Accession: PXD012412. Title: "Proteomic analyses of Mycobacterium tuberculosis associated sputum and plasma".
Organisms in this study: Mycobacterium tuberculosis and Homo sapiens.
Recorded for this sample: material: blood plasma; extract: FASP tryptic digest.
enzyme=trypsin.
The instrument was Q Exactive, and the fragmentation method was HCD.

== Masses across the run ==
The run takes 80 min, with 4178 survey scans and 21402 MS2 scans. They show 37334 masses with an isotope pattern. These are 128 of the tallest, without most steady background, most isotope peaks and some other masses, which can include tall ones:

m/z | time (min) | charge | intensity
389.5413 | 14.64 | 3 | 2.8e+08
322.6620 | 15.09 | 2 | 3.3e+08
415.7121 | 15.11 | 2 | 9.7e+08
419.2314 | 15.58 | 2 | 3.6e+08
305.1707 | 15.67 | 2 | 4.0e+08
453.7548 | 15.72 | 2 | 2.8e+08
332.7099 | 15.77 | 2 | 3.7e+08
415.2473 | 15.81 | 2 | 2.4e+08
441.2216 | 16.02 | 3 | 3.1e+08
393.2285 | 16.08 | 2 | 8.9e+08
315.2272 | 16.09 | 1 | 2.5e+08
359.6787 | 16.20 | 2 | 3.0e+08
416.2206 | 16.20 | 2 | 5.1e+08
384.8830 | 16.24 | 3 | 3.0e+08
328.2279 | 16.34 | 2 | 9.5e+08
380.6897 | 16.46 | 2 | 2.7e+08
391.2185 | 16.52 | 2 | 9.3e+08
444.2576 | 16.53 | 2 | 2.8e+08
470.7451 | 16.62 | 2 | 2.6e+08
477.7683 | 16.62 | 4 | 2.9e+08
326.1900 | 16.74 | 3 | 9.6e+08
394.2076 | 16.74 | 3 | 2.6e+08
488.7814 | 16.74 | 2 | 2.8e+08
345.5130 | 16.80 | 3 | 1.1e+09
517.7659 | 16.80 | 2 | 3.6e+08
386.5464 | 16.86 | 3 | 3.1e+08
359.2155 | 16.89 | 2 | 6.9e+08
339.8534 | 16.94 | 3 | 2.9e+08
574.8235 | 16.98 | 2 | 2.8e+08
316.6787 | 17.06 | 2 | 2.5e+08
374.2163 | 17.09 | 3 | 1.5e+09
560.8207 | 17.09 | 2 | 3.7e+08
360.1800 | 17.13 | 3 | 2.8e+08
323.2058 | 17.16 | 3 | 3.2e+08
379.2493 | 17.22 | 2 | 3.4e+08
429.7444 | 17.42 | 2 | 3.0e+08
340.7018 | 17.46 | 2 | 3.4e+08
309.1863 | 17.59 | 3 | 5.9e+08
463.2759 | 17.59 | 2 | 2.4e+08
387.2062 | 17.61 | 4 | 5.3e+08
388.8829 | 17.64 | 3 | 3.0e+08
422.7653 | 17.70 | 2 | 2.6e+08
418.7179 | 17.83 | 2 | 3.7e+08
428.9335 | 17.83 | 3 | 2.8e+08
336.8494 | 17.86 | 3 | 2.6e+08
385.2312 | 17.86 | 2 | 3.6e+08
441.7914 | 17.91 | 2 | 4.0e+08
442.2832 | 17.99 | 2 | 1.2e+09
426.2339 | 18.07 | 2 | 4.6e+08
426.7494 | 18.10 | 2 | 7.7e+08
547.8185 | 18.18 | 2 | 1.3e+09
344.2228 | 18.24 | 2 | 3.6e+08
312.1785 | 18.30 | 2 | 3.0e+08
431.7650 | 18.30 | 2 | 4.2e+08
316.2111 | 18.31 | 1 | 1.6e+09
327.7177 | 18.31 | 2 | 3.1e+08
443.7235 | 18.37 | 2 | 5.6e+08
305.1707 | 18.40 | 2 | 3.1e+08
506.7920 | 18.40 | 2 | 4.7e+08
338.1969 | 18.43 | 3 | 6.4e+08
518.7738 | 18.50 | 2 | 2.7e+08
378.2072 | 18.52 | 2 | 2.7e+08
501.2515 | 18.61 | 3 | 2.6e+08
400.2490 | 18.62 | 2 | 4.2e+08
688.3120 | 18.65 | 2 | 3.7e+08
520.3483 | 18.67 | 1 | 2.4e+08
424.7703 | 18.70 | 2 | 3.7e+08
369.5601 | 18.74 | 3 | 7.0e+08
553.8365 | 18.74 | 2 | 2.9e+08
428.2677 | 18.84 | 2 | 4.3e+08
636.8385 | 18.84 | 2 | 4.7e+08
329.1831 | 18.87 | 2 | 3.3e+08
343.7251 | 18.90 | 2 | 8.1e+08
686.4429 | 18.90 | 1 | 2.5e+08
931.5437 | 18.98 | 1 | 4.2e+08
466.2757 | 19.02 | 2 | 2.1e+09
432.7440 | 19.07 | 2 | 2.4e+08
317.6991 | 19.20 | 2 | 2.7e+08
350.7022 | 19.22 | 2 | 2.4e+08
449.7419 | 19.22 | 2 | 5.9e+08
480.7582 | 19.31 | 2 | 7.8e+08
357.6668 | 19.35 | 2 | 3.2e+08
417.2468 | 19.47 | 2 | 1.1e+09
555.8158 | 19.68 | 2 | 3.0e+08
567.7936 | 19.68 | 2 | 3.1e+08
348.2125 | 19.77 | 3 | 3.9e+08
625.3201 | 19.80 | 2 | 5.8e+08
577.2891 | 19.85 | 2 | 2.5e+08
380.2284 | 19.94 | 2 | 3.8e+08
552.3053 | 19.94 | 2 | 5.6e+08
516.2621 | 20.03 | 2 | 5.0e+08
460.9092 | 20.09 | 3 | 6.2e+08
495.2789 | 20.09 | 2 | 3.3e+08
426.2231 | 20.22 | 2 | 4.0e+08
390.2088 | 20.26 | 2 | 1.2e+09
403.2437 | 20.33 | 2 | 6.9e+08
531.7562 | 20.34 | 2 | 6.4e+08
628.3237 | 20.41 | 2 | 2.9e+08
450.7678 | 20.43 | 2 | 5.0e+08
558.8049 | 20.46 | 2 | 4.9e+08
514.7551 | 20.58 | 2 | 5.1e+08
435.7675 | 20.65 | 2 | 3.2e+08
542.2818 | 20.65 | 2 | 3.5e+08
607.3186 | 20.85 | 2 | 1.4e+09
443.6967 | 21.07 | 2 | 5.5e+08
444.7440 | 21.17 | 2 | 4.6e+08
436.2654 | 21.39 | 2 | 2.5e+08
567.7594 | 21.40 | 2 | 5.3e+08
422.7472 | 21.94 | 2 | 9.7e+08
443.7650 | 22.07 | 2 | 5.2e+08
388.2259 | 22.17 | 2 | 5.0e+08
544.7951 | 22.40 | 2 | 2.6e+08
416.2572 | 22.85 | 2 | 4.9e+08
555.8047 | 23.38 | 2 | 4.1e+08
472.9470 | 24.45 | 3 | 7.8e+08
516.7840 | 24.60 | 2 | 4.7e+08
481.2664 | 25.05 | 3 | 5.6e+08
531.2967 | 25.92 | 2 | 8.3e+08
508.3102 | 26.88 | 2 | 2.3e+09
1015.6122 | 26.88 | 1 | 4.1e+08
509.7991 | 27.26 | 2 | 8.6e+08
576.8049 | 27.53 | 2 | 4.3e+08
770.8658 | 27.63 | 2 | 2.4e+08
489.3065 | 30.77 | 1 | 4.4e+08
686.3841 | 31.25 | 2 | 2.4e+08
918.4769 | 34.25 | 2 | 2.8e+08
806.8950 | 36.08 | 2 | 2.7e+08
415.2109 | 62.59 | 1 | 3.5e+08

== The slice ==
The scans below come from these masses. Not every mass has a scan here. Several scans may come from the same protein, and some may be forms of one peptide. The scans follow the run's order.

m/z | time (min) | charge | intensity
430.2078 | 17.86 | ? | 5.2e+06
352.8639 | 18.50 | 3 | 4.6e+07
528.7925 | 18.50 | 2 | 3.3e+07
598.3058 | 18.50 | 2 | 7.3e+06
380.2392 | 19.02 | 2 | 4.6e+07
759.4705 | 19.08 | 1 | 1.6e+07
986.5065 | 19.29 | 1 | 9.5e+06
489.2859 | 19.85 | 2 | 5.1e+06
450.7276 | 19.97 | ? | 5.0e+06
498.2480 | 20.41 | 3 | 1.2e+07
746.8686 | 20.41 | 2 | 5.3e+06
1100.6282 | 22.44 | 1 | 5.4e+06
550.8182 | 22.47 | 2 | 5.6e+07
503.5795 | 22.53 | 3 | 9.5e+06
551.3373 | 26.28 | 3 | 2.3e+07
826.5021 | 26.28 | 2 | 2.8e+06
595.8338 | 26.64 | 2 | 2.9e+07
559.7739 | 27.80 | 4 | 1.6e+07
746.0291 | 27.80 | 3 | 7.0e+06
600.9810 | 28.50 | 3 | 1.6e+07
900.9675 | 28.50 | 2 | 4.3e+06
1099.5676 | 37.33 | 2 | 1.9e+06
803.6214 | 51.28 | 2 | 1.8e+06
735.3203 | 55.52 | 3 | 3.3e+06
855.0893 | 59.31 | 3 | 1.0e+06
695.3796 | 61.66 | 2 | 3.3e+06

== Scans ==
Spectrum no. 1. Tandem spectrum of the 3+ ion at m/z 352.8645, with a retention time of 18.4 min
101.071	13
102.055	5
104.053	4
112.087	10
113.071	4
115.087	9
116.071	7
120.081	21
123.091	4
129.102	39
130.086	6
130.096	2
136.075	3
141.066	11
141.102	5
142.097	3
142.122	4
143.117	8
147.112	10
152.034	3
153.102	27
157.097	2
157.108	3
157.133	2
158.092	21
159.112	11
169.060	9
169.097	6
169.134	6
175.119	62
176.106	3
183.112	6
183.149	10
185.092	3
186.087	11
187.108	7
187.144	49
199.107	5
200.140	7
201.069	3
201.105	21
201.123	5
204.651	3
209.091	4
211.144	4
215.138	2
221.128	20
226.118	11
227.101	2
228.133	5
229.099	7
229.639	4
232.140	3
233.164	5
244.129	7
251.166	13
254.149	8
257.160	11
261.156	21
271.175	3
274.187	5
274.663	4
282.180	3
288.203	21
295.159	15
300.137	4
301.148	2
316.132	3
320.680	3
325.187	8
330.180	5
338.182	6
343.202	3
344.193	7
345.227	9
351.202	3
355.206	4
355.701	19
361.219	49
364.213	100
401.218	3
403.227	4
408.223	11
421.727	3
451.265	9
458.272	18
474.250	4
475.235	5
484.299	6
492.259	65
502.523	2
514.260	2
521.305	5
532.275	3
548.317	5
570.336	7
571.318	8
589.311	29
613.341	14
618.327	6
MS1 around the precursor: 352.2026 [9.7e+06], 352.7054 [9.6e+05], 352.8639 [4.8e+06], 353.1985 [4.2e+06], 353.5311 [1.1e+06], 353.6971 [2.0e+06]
Sequences that fit:
#1 TLDPERLGR (99%)
Ion assignments:
102.055 Imm-E
112.087 Imm-R-NH3
157.108 y1-H2O
158.092 y1-NH3
175.119 y1
187.144 a2
215.138 b2
232.140 y2
251.166 y4++
345.227 y3
355.206 y6-H2O++
355.701 y6-NH3++
364.213 y6++
421.727 y7++
484.299 y4-NH3
613.341 y5-NH3

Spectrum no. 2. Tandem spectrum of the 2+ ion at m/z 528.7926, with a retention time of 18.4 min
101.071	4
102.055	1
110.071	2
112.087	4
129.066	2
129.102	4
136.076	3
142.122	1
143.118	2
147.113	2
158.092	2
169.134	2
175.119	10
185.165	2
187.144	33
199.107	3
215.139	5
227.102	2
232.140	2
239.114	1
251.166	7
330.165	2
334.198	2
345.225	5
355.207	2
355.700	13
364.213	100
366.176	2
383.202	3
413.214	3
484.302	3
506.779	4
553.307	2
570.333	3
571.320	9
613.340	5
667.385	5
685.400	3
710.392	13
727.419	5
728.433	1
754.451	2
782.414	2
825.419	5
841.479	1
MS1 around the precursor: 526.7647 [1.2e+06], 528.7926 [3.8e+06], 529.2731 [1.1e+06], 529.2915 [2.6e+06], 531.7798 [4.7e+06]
The same neutral mass as scan 1, in a different charge state and at about the same time. Recurring here: that scan's b2, y1, y2, y3, y4++ and y6++.
Sequences that fit:
#1 TLDPERLGR (99%)
Ion assignments:
102.055 Imm-E
112.087 Imm-R-NH3
158.092 y1-NH3
175.119 y1
187.144 a2
199.107 PE-CO internal
215.139 b2
227.102 PE internal
232.140 y2
251.166 y4++
330.165 b3
345.225 y3
355.207 y6-H2O++
355.700 y6-NH3++
364.213 y6++
383.202 PER internal
413.214 y7-NH3++
484.302 y4-NH3
553.307 PERLG internal
613.340 y5-NH3
710.392 y6-NH3
727.419 y6
825.419 y7-NH3

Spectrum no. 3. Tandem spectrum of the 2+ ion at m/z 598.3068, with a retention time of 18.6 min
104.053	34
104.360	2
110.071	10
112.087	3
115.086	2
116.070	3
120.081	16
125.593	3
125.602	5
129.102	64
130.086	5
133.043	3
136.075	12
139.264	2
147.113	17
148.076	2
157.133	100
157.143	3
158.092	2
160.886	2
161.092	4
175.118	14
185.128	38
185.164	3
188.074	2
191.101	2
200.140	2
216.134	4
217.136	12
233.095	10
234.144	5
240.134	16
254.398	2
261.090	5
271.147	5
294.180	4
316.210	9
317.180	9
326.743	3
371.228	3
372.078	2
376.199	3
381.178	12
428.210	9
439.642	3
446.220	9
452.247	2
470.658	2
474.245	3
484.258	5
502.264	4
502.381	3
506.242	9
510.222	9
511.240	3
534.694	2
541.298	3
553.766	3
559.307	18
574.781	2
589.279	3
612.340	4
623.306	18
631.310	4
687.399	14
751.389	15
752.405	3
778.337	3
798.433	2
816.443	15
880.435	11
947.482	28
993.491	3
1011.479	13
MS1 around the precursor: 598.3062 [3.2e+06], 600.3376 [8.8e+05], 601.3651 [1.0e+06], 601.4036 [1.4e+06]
Sequences that fit:
#1 AIMEKLEM(ox)SK (99%)
Ion assignments:
104.053 Imm-M
129.102 y1-H2O
130.086 y1-NH3
147.113 y1
157.133 a2
185.128 b2
216.134 y2-H2O
233.095 ME-CO internal
234.144 y2
261.090 ME internal
317.180 y3-CH4SO
371.228 EKL internal
376.199 y6++
381.178 y3
446.220 y4-CH4SO
474.245 y8-CH4SO++
502.264 IMEK internal
506.242 y8++
510.222 y4
559.307 y5-CH4SO
623.306 y5
687.399 y6-CH4SO
751.389 y6
816.443 y7-CH4SO
880.435 y7
947.482 y8-CH4SO
993.491 y8-H2O
1011.479 y8

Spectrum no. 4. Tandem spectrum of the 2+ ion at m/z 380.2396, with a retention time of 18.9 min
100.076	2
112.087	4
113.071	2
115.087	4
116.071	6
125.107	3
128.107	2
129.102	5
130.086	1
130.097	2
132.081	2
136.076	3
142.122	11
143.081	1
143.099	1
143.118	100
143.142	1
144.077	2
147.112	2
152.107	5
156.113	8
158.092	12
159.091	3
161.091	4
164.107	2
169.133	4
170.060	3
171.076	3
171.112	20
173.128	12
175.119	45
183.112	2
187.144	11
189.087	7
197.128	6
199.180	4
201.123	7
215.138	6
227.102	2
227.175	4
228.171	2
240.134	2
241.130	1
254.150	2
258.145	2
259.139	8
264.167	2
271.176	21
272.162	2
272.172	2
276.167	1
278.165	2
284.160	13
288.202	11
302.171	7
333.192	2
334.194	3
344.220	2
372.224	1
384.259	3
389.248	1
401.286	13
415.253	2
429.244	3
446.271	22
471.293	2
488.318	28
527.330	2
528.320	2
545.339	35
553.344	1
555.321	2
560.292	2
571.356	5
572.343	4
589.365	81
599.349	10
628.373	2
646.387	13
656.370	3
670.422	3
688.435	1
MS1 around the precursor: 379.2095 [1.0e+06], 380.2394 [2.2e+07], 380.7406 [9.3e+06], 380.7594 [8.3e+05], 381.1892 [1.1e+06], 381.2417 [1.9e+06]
Sequences that fit:
#1 LTVGLTR (90%)
Ion assignments:
112.087 Imm-R-NH3
158.092 y1-NH3
175.119 y1
187.144 a2
197.128 b2-H2O
215.138 b2
240.134 TVG-H2O internal
254.150 GLT-H2O internal
258.145 TVG internal
259.139 y2-NH3
264.167 y5-H2O++
272.162 GLT internal
276.167 y2
372.224 y3-NH3
389.248 y3
429.244 y4-NH3
446.271 y4
527.330 y5-H2O
545.339 y5
628.373 y6-H2O
646.387 y6

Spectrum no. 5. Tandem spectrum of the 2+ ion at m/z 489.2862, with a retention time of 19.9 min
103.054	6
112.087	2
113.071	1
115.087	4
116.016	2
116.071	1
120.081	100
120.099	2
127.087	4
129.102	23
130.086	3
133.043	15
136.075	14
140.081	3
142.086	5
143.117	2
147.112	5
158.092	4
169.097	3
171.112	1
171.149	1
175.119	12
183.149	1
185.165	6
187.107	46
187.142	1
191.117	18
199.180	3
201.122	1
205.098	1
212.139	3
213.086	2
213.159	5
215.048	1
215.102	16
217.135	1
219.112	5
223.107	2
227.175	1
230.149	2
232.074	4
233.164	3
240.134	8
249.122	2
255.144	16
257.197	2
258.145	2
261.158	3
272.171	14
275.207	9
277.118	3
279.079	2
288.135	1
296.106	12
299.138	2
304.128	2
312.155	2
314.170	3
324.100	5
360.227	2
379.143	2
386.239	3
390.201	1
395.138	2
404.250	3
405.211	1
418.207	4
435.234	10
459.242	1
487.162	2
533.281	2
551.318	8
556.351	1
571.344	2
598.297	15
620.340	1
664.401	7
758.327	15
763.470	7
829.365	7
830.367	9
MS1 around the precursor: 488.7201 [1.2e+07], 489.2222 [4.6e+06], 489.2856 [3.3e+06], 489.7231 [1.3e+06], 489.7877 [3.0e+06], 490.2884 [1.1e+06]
Sequences that fit:
#1 DVVLFEKK (99%)
Ion assignments:
120.081 Imm-F
129.102 y1-H2O
130.086 y1-NH3
147.112 y1
187.107 a2
215.102 b2
257.197 y2-H2O
275.207 y2
314.170 b3
360.227 VLF internal
386.239 y3-H2O
390.201 LFE internal
404.250 y3
405.211 FEK internal
551.318 y4
664.401 y5
763.470 y6
Apparently also in the isolation window: FAC(cam)YYPR, 2+, precursor 488.72. Ions: y1 175.119, b2 219.112, y2 272.171, b3 379.143, y3 435.234, y4 598.297, y5 758.327, y6 829.365

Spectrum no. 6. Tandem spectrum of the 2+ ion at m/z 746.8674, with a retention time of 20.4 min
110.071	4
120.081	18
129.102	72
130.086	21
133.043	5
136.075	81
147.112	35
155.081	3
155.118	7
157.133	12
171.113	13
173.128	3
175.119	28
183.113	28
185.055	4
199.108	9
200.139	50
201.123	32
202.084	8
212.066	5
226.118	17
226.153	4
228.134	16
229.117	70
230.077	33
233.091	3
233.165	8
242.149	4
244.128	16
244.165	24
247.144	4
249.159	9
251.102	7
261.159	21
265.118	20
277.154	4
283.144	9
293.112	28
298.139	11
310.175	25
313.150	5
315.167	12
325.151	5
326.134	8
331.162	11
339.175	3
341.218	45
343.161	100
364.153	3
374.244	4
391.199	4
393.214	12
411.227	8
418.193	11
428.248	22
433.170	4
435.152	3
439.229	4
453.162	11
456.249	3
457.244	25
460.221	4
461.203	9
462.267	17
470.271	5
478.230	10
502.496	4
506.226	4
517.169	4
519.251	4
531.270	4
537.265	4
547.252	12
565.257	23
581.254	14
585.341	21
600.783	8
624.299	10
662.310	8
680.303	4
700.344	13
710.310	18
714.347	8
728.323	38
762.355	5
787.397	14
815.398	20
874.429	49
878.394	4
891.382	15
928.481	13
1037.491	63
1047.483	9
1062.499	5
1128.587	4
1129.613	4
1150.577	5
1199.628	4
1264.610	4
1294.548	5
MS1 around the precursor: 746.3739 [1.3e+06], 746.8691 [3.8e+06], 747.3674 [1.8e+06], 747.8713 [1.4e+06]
Sequences that fit:
#1 LDNIYSSDKFYK (99%)
Ion assignments:
120.081 Imm-F
129.102 y1-H2O
130.086 y1-NH3
136.075 Imm-Y
147.112 y1
200.139 NI-CO internal
201.123 a2
202.084 DN-CO internal
228.134 NI internal
229.117 b2
230.077 DN internal
233.091 YS-H2O internal
244.128 DK internal
249.159 IY-CO internal
251.102 YS internal
277.154 IY internal
310.175 y2
313.150 SDK-H2O internal
315.167 a3
325.151 b3-H2O
326.134 b3-NH3
331.162 SDK internal
343.161 b3
391.199 NIY internal
418.193 SSDK internal
428.248 a4
453.162 YSSD internal
456.249 b4
457.244 y3
478.230 NIYS internal
506.226 DNIY internal
519.251 y8++
585.341 y4
624.299 y10-NH3++
787.397 y6
874.429 y7
1037.491 y8
1150.577 y9
1264.610 y10
Apparently also in the isolation window: YEASILTHDSSIR, 2+, precursor 746.37. Ions: y1 175.119, b2 293.112, y4 462.267, y6 714.347, y7 815.398, y8 928.481, y11 1199.628

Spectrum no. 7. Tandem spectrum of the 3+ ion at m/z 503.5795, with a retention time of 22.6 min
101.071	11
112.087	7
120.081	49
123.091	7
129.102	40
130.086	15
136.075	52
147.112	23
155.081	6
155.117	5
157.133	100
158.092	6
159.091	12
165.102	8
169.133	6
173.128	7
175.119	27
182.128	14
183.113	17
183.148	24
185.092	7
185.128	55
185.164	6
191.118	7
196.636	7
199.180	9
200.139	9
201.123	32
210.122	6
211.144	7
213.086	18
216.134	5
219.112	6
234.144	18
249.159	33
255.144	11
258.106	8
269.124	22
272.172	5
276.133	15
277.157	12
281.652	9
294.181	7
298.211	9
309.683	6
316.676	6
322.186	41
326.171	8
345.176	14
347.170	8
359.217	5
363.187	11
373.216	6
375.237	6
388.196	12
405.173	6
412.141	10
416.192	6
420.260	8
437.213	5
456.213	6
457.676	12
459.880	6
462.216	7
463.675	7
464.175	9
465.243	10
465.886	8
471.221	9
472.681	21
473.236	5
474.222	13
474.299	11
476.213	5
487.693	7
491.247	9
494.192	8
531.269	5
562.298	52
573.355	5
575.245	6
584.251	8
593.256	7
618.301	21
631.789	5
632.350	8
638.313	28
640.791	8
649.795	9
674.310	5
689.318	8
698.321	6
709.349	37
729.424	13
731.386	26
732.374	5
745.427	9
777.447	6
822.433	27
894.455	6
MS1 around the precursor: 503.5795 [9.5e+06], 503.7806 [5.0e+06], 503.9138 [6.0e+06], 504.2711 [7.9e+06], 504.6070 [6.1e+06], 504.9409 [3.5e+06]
Sequences that fit:
#1 IPIEDGSGEVVLSR + a calcium ion in place of two protons (+37.947 Da) (site open) (40%)
Ion assignments:
112.087 Imm-R-NH3
158.092 y1-NH3
175.119 y1
183.148 a2
211.144 b2
375.237 y3
462.216 y9-H2O++
465.886 y13+++
471.221 y9++
474.299 y4
584.251 y11-H2O++
593.256 y11++
640.791 y12-H2O++
649.795 y12++
689.318 y13-H2O++
698.321 y13++

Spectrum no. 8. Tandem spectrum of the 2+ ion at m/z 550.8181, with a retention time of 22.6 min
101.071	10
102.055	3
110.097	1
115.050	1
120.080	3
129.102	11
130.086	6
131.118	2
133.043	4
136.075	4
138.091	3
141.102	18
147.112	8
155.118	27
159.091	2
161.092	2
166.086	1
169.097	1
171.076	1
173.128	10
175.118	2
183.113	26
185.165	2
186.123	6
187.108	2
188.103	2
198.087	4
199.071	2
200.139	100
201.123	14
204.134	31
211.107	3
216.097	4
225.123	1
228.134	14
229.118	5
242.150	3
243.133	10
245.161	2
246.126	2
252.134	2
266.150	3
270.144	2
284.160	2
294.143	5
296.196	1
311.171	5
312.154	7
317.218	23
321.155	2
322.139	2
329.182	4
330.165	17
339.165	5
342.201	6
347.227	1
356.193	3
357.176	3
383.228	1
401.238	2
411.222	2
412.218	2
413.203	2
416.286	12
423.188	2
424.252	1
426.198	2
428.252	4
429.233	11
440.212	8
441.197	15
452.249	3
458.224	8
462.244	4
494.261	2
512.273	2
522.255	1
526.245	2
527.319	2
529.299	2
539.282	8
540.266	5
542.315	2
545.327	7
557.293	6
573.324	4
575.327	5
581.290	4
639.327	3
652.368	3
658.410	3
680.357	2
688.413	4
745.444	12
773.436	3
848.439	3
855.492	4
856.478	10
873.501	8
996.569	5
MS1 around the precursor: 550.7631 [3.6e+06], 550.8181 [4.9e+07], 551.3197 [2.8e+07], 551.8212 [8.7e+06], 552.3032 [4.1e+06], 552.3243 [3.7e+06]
Sequences that fit:
#1 NIQSLEVIGK (99%)
Ion assignments:
101.071 Imm-Q
102.055 Imm-E
129.102 y1-H2O
130.086 y1-NH3
147.112 y1
173.128 SL-CO internal
183.113 SL-H2O internal
186.123 y2-H2O
187.108 y2-NH3
188.103 QS-CO internal
198.087 QS-H2O internal
200.139 a2
201.123 SL internal
204.134 y2
211.107 b2-NH3
216.097 QS internal
225.123 LE-H2O internal
228.134 b2
229.118 EV internal
242.150 IQ internal
243.133 LE internal
311.171 IQS-H2O internal
312.154 SLE-H2O internal
317.218 y3
329.182 IQS internal
330.165 SLE internal
339.165 b3-NH3
342.201 LEV internal
356.193 b3
416.286 y4
426.198 b4-NH3
428.252 y8-H2O++
429.233 SLEV internal
458.224 QSLE internal
527.319 y5-H2O
539.282 b5-NH3
545.327 y5
658.410 y6
745.444 y7
855.492 y8-H2O
856.478 y8-NH3
873.501 y8

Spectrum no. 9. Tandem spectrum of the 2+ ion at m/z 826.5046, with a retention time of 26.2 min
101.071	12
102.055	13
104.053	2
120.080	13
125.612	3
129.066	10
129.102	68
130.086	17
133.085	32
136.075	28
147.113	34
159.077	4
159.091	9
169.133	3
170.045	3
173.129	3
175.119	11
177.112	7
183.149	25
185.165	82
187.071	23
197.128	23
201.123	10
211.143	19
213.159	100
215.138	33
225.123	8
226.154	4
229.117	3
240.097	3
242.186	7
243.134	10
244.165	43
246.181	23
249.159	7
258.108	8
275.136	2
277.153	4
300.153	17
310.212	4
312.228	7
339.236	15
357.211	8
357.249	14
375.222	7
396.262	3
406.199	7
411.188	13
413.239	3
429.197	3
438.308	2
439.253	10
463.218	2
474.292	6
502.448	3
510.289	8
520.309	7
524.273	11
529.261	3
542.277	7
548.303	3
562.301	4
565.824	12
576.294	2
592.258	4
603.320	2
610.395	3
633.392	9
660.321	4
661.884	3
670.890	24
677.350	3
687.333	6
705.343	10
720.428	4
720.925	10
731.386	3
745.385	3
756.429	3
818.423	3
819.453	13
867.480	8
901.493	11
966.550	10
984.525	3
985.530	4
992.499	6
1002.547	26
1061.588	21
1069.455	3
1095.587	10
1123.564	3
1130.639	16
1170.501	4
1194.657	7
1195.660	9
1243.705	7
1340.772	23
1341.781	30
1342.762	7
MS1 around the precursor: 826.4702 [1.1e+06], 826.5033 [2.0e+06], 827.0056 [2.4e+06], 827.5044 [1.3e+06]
Sequences that fit:
#1 VIVPLKTGLQEVEVK (99%)
Ion assignments:
101.071 Imm-Q
102.055 Imm-E
129.102 y1-H2O
130.086 y1-NH3
147.113 y1
185.165 a2
213.159 b2
246.181 y2
310.212 IVP internal
312.228 b3
339.236 PLK internal
357.211 y3-H2O
375.222 y3
438.308 VPLK internal
474.292 y4
565.824 y10++
610.395 PLKTGL internal
661.884 y12-H2O++
670.890 y12++
720.428 y13++
731.386 y6
901.493 y8
984.525 y9-H2O
985.530 y9-H2O isotope
1002.547 y9
1130.639 y10
1340.772 y12
1341.781 y12 isotope

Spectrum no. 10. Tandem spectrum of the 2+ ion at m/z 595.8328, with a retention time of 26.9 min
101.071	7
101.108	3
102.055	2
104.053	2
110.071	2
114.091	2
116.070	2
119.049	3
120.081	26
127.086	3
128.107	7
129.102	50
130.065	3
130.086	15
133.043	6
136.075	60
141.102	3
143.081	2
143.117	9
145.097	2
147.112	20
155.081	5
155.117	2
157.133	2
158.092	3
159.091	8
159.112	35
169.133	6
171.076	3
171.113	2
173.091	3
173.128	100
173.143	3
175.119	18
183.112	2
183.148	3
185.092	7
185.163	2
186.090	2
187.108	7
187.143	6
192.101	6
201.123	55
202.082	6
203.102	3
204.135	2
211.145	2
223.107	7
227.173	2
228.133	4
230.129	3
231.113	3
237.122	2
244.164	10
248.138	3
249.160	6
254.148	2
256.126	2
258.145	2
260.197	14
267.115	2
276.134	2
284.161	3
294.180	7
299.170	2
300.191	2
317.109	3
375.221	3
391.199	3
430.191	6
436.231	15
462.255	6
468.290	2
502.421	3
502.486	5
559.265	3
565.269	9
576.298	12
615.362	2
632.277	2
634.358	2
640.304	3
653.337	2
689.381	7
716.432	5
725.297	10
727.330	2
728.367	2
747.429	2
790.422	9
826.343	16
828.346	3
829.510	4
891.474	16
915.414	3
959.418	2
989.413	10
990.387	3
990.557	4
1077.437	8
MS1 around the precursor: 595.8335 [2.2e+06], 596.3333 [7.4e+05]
Sequences that fit:
#1 SLVTTLNSDLK (99%)
Ion assignments:
101.108 Imm-K
129.102 y1-H2O
130.086 y1-NH3
147.112 y1
173.128 a2
183.112 b2-H2O
201.123 b2
260.197 y2
300.191 b3
317.109 NSD internal
375.221 y3
430.191 LNSD internal
462.255 y4
559.265 y5-NH3
576.298 y5
615.362 b6
689.381 y6
790.422 y7
891.474 y8

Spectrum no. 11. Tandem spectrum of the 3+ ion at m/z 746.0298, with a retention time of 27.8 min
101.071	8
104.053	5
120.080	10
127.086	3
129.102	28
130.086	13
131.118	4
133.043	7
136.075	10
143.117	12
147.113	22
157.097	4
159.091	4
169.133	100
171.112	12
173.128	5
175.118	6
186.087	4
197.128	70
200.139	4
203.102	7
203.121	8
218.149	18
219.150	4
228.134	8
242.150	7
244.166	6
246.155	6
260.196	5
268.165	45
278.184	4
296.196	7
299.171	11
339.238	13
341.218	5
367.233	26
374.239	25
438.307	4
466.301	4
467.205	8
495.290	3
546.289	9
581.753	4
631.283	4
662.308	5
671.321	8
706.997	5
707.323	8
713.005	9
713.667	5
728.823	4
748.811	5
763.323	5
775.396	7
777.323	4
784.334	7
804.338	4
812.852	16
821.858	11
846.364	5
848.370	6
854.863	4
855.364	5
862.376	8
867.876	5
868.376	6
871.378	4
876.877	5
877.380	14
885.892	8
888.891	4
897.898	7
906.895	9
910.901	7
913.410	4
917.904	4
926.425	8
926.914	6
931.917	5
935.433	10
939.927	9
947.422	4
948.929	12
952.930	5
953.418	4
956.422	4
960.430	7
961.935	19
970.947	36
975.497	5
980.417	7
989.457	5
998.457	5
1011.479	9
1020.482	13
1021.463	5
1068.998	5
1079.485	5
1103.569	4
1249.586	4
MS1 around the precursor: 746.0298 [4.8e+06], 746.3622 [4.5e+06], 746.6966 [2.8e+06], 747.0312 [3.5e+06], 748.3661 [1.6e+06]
Sequences that fit:
#1 VPVAVQGEDTVQSLTQGDGVAK with a calcium ion in place of two protons (+37.947 Da); the site is not settled (90%)
Ion assignments:
101.071 Imm-Q
129.102 y1-H2O
130.086 y1-NH3
143.117 VA-CO internal
147.113 y1
157.097 GV internal
169.133 a2
171.112 VA internal
186.087 QG internal
197.128 b2
200.139 y2-H2O
218.149 y2
228.134 VQ internal
268.165 PVA internal
278.184 b3-H2O
296.196 b3
299.171 AVQ internal
339.238 a4
367.233 b4
374.239 y4
438.307 a5
466.301 b5
495.290 PVAVQ internal
546.289 y6
713.005 y21+++
728.823 y14++
775.396 y8
812.852 y16-H2O++
821.858 y16++
876.877 y17-H2O++
877.380 y17-NH3++
885.892 y17++
926.425 y18-H2O++
926.914 y18-NH3++
935.433 y18++
961.935 y19-H2O++
970.947 y19++
975.497 y10
1011.479 y20-H2O++
1020.482 y20++
1068.998 y21++
1103.569 y11

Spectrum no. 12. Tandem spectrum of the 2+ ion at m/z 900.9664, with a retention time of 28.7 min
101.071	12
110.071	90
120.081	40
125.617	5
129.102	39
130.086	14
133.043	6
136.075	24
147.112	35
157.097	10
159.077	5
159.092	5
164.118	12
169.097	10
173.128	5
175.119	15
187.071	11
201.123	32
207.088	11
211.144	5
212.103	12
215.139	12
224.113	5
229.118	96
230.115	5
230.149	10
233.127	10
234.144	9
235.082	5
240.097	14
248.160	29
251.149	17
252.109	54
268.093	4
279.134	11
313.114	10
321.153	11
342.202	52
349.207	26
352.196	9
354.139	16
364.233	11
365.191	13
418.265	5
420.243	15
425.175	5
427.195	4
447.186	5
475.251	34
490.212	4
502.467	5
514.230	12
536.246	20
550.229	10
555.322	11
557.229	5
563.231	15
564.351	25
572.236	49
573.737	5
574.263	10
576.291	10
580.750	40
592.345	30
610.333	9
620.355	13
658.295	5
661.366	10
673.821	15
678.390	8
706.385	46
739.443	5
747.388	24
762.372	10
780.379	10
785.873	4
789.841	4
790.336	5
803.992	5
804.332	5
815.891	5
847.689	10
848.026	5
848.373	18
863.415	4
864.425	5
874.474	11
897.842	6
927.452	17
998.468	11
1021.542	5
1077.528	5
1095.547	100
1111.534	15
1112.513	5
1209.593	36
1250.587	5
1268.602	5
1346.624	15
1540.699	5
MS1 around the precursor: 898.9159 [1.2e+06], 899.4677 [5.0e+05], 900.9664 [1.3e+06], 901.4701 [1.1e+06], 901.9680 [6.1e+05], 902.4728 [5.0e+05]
Sequences that fit:
#1 VELLHNPAFC(cam)SLATTK (99%)
Ion assignments:
110.071 Imm-H
120.081 Imm-F
129.102 y1-H2O
130.086 y1-NH3
133.043 Imm-C(cam)
147.112 y1
169.097 PA internal
201.123 a2
212.103 NP internal
224.113 HN-CO internal
229.118 b2
230.149 y2-H2O
248.160 y2
251.149 LH internal
252.109 HN internal
342.202 b3
349.207 y3
364.233 LLH internal
365.191 LHN internal
420.243 y4
564.351 a5
592.345 b5
620.355 y6
673.821 y12++
678.390 a6
706.385 b6
762.372 y7-H2O
780.379 y7
874.474 b8
927.452 y8
1021.542 b9
1077.528 y10-H2O
1095.547 y10
1209.593 y11
1250.587 b11-H2O
1268.602 b11

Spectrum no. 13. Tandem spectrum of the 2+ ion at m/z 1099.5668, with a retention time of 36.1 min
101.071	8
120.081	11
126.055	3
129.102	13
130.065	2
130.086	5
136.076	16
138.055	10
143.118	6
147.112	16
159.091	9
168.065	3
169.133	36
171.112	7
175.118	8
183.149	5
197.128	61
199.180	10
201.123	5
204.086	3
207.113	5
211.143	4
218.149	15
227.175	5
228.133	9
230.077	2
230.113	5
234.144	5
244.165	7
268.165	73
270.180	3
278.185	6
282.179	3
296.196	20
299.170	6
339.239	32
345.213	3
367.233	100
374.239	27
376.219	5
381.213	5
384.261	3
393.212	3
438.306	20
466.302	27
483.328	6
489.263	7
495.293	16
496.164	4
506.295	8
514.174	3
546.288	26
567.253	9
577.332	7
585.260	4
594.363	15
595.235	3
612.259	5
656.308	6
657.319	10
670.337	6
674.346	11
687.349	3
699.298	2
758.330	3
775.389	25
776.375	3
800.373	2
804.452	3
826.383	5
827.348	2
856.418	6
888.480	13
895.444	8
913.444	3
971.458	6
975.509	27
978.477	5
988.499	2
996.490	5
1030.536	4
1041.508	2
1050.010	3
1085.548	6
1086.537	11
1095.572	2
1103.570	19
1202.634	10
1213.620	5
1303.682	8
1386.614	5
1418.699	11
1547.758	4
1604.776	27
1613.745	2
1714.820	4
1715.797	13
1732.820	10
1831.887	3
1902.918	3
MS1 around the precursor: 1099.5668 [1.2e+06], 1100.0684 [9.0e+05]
Relative to scan 11, the neutral mass is about 37.95 Da lighter. Recurring here: that scan's b5, y1, y2, y4, y6, y8, y10 and y11.
Sequences that fit:
#1 VPVAVQGEDTVQSLTQGDGVAK (99%)
Ion assignments:
101.071 Imm-Q
129.102 y1-H2O
130.086 y1-NH3
143.118 VA-CO internal
147.112 y1
169.133 a2
171.112 VA internal
197.128 b2
201.123 y2-NH3
218.149 y2
228.133 VQ internal
230.077 GDG internal
230.113 TQ internal
268.165 PVA internal
270.180 VAV internal
278.185 b3-H2O
296.196 b3
299.170 AVQ internal
339.239 a4
367.233 b4
374.239 y4
438.306 a5
466.302 b5
489.263 y5
495.293 PVAVQ internal
546.288 y6
577.332 b6-NH3
594.363 b6
657.319 y7-NH3
674.346 y7
775.389 y8
888.480 y9
895.444 b9
975.509 y10
978.477 b10-H2O
996.490 b10
1041.508 y21-NH3++
1085.548 y11-H2O
1086.537 y11-NH3
1095.572 b11
1103.570 y11
1202.634 y12
1303.682 y13
1418.699 y14
1547.758 y15
1604.776 y16
1714.820 y17-H2O
1715.797 y17-NH3
1732.820 y17
1831.887 y18
1902.918 y19

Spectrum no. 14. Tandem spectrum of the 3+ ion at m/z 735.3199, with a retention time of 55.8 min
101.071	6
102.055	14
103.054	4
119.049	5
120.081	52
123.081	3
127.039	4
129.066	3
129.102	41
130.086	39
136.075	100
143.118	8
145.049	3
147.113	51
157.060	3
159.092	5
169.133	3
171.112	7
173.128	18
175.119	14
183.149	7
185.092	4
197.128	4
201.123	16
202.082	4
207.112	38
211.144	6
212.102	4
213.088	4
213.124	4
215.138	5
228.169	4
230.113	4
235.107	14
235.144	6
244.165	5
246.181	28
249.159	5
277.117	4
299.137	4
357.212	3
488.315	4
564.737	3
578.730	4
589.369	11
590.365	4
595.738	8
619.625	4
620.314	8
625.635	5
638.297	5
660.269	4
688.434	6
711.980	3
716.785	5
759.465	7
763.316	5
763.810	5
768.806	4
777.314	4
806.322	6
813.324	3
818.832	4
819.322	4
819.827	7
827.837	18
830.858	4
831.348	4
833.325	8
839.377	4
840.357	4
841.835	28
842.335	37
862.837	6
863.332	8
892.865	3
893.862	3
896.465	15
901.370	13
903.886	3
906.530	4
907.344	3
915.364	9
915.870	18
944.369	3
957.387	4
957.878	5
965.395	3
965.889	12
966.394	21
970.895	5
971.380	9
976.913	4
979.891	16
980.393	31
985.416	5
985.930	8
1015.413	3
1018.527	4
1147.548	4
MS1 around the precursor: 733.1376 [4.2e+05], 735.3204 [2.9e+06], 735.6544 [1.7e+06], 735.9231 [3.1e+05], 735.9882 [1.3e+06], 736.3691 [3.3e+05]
Sequences that fit: not identified

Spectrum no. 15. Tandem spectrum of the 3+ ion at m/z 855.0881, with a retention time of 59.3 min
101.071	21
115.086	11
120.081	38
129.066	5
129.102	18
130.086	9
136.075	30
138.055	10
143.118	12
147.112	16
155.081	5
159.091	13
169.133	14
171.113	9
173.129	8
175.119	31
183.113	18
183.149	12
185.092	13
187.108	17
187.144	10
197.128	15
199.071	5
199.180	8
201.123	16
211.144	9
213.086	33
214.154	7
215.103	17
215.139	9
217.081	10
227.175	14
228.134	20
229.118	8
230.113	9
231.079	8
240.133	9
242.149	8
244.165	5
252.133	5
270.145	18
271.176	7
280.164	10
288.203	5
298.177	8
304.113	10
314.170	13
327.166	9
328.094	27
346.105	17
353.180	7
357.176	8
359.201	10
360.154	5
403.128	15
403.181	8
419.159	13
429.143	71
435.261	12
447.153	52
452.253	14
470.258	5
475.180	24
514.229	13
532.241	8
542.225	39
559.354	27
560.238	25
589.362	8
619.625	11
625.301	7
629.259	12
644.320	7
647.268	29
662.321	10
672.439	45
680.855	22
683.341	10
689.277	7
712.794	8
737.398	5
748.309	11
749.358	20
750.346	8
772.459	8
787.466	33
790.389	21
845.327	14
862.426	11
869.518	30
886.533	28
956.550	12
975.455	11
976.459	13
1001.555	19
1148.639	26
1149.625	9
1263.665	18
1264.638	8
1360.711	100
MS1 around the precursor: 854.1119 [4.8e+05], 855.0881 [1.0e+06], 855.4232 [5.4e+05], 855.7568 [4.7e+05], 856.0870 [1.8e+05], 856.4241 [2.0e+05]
Sequences that fit:
#1 (pyro)-QSM(ox)TLSSEVQIPDFDVDLGTILR (99%)
Ion assignments:
101.071 Imm-Q
120.081 Imm-F
143.118 LG-CO internal
171.113 LG internal
173.129 LS-CO internal
175.119 y1
183.113 LS-H2O internal
183.149 IP-CO internal
185.092 PD-CO internal
187.108 DV-CO internal
187.144 TL-CO internal
197.128 TL-H2O internal
199.071 b2
199.180 IL-CO internal
201.123 LS internal
211.144 IP internal
213.086 PD internal
214.154 QI-CO internal
215.103 DV internal
215.139 TL internal
217.081 SE internal
227.175 IL internal
228.134 VQ internal
229.118 EV internal
242.149 QI internal
271.176 y2-NH3
288.203 y2
304.113 SSE internal
328.094 b3-H2O
346.105 b3
357.176 EVQ internal
360.154 PDF internal
403.181 SSEV internal
419.159 a4
429.143 b4-H2O
435.261 y8-NH3++
447.153 b4
470.258 EVQI internal
475.180 PDFD internal
532.241 a5
542.225 b5-H2O
559.354 y5
560.238 b5
629.259 b6-H2O
647.268 b6
672.439 y6
680.855 y12++
689.277 PDFDVD internal
737.398 y13++
787.466 y7
845.327 b8-H2O
869.518 y8-NH3
886.533 y8
1001.555 y9
1148.639 y10
1263.665 y11
1360.711 y12

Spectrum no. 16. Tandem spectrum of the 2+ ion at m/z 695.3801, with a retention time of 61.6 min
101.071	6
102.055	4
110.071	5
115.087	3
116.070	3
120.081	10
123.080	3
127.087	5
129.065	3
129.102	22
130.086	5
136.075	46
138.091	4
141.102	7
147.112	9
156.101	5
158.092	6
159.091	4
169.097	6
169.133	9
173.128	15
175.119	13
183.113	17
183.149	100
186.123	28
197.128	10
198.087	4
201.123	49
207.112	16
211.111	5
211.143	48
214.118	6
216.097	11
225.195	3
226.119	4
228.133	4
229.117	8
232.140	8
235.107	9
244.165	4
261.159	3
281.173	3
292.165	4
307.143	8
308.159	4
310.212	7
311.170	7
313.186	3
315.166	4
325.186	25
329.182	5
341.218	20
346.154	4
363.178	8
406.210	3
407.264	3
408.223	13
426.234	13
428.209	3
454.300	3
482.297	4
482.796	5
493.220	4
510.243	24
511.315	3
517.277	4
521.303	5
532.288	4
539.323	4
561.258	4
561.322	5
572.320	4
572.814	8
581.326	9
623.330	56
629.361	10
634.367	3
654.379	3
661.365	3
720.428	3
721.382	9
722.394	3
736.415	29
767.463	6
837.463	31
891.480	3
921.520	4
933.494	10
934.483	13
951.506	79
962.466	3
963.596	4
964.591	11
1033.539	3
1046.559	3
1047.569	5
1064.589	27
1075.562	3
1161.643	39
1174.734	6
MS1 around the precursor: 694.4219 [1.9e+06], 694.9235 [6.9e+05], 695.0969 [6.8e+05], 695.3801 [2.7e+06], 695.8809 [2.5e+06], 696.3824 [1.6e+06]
Sequences that fit:
#1 EVPLNTIIFMGR (99%)
Ion assignments:
102.055 a1
120.081 Imm-F
158.092 y1-NH3
169.133 VP-CO internal
175.119 y1
183.149 PL-CO internal
197.128 VP internal
198.087 NT-H2O internal
201.123 a2
211.143 PL internal
216.097 NT internal
228.133 LN internal
229.117 b2
232.140 y2
261.159 IF internal
308.159 b3-H2O
310.212 VPL internal
325.186 PLN internal
329.182 LNT internal
346.154 y3-NH3
363.178 y3
426.234 PLNT internal
493.220 y4-NH3
510.243 y4
572.320 y10-H2O++
572.814 y10-NH3++
581.326 y10++
623.330 y5
736.415 y6
837.463 y7
933.494 y8-H2O
934.483 y8-NH3
951.506 y8
1047.569 y9-NH3
1064.589 y9
1161.643 y10
Apparently also in the isolation window: NVPLPVIAELPPK, 2+, precursor 693.92. Ions: y1 147.112, b2 214.118, y2 244.165, b3 311.170, y3 341.218, y4 454.300, b5 521.303, y6 654.379, y7 767.463

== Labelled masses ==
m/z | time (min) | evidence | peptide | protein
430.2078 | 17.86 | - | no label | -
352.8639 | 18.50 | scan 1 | TLDPERLGR | C3
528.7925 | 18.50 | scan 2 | TLDPERLGR | C3
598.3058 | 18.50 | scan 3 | AIMEKLEM(ox)SK | SERPING1
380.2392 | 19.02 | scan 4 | LTVGLTR | FN1
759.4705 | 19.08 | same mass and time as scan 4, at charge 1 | LTVGLTR | FN1
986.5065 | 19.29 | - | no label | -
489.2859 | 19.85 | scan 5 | DVVLFEKK | PLG
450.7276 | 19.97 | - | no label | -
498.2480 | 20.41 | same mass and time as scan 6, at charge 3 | LDNIYSSDKFYK | APOB
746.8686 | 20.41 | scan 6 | LDNIYSSDKFYK | APOB
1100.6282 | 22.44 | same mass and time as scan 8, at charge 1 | NIQSLEVIGK | PPBP
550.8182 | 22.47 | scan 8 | NIQSLEVIGK | PPBP
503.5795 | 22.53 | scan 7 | IPIEDGSGEVVLSR, carrying a calcium ion in place of two protons (+37.947 Da) at an undetermined site (only a guess) | C3, if the peptide is right
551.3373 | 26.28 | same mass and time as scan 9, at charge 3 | VIVPLKTGLQEVEVK | C3
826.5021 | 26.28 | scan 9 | VIVPLKTGLQEVEVK | C3
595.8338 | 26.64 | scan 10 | SLVTTLNSDLK | APOB
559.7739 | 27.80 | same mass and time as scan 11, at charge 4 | VPVAVQGEDTVQSLTQGDGVAK and a calcium ion in place of two protons (+37.947 Da), position not fixed by the fragments | C3
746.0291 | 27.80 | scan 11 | VPVAVQGEDTVQSLTQGDGVAK with a calcium ion in place of two protons (+37.947 Da) (unlocalised) | C3
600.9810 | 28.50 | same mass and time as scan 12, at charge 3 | VELLHNPAFC(cam)SLATTK | C3
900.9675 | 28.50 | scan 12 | VELLHNPAFC(cam)SLATTK | C3
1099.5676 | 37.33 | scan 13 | VPVAVQGEDTVQSLTQGDGVAK | C3
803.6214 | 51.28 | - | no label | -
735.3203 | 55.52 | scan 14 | no label | -
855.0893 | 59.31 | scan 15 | (pyro)-QSM(ox)TLSSEVQIPDFDVDLGTILR | APOB
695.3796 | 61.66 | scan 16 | EVPLNTIIFMGR | SERPINC1

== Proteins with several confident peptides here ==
- Scans 1, 2, 9, 11, 12 and 13: 4 peptides of Complement C3 (C3, P01024). These scans cover residues 387-408, 864-879, 899-913 and 946-954 of its 1663 residues. Scan 7 may belong here too.
- Scans 6, 10 and 15: 3 peptides of Apolipoprotein B-100 (APOB, P04114). These scans cover residues 1056-1078, 1770-1781 and 1792-1802 of its 4563 residues.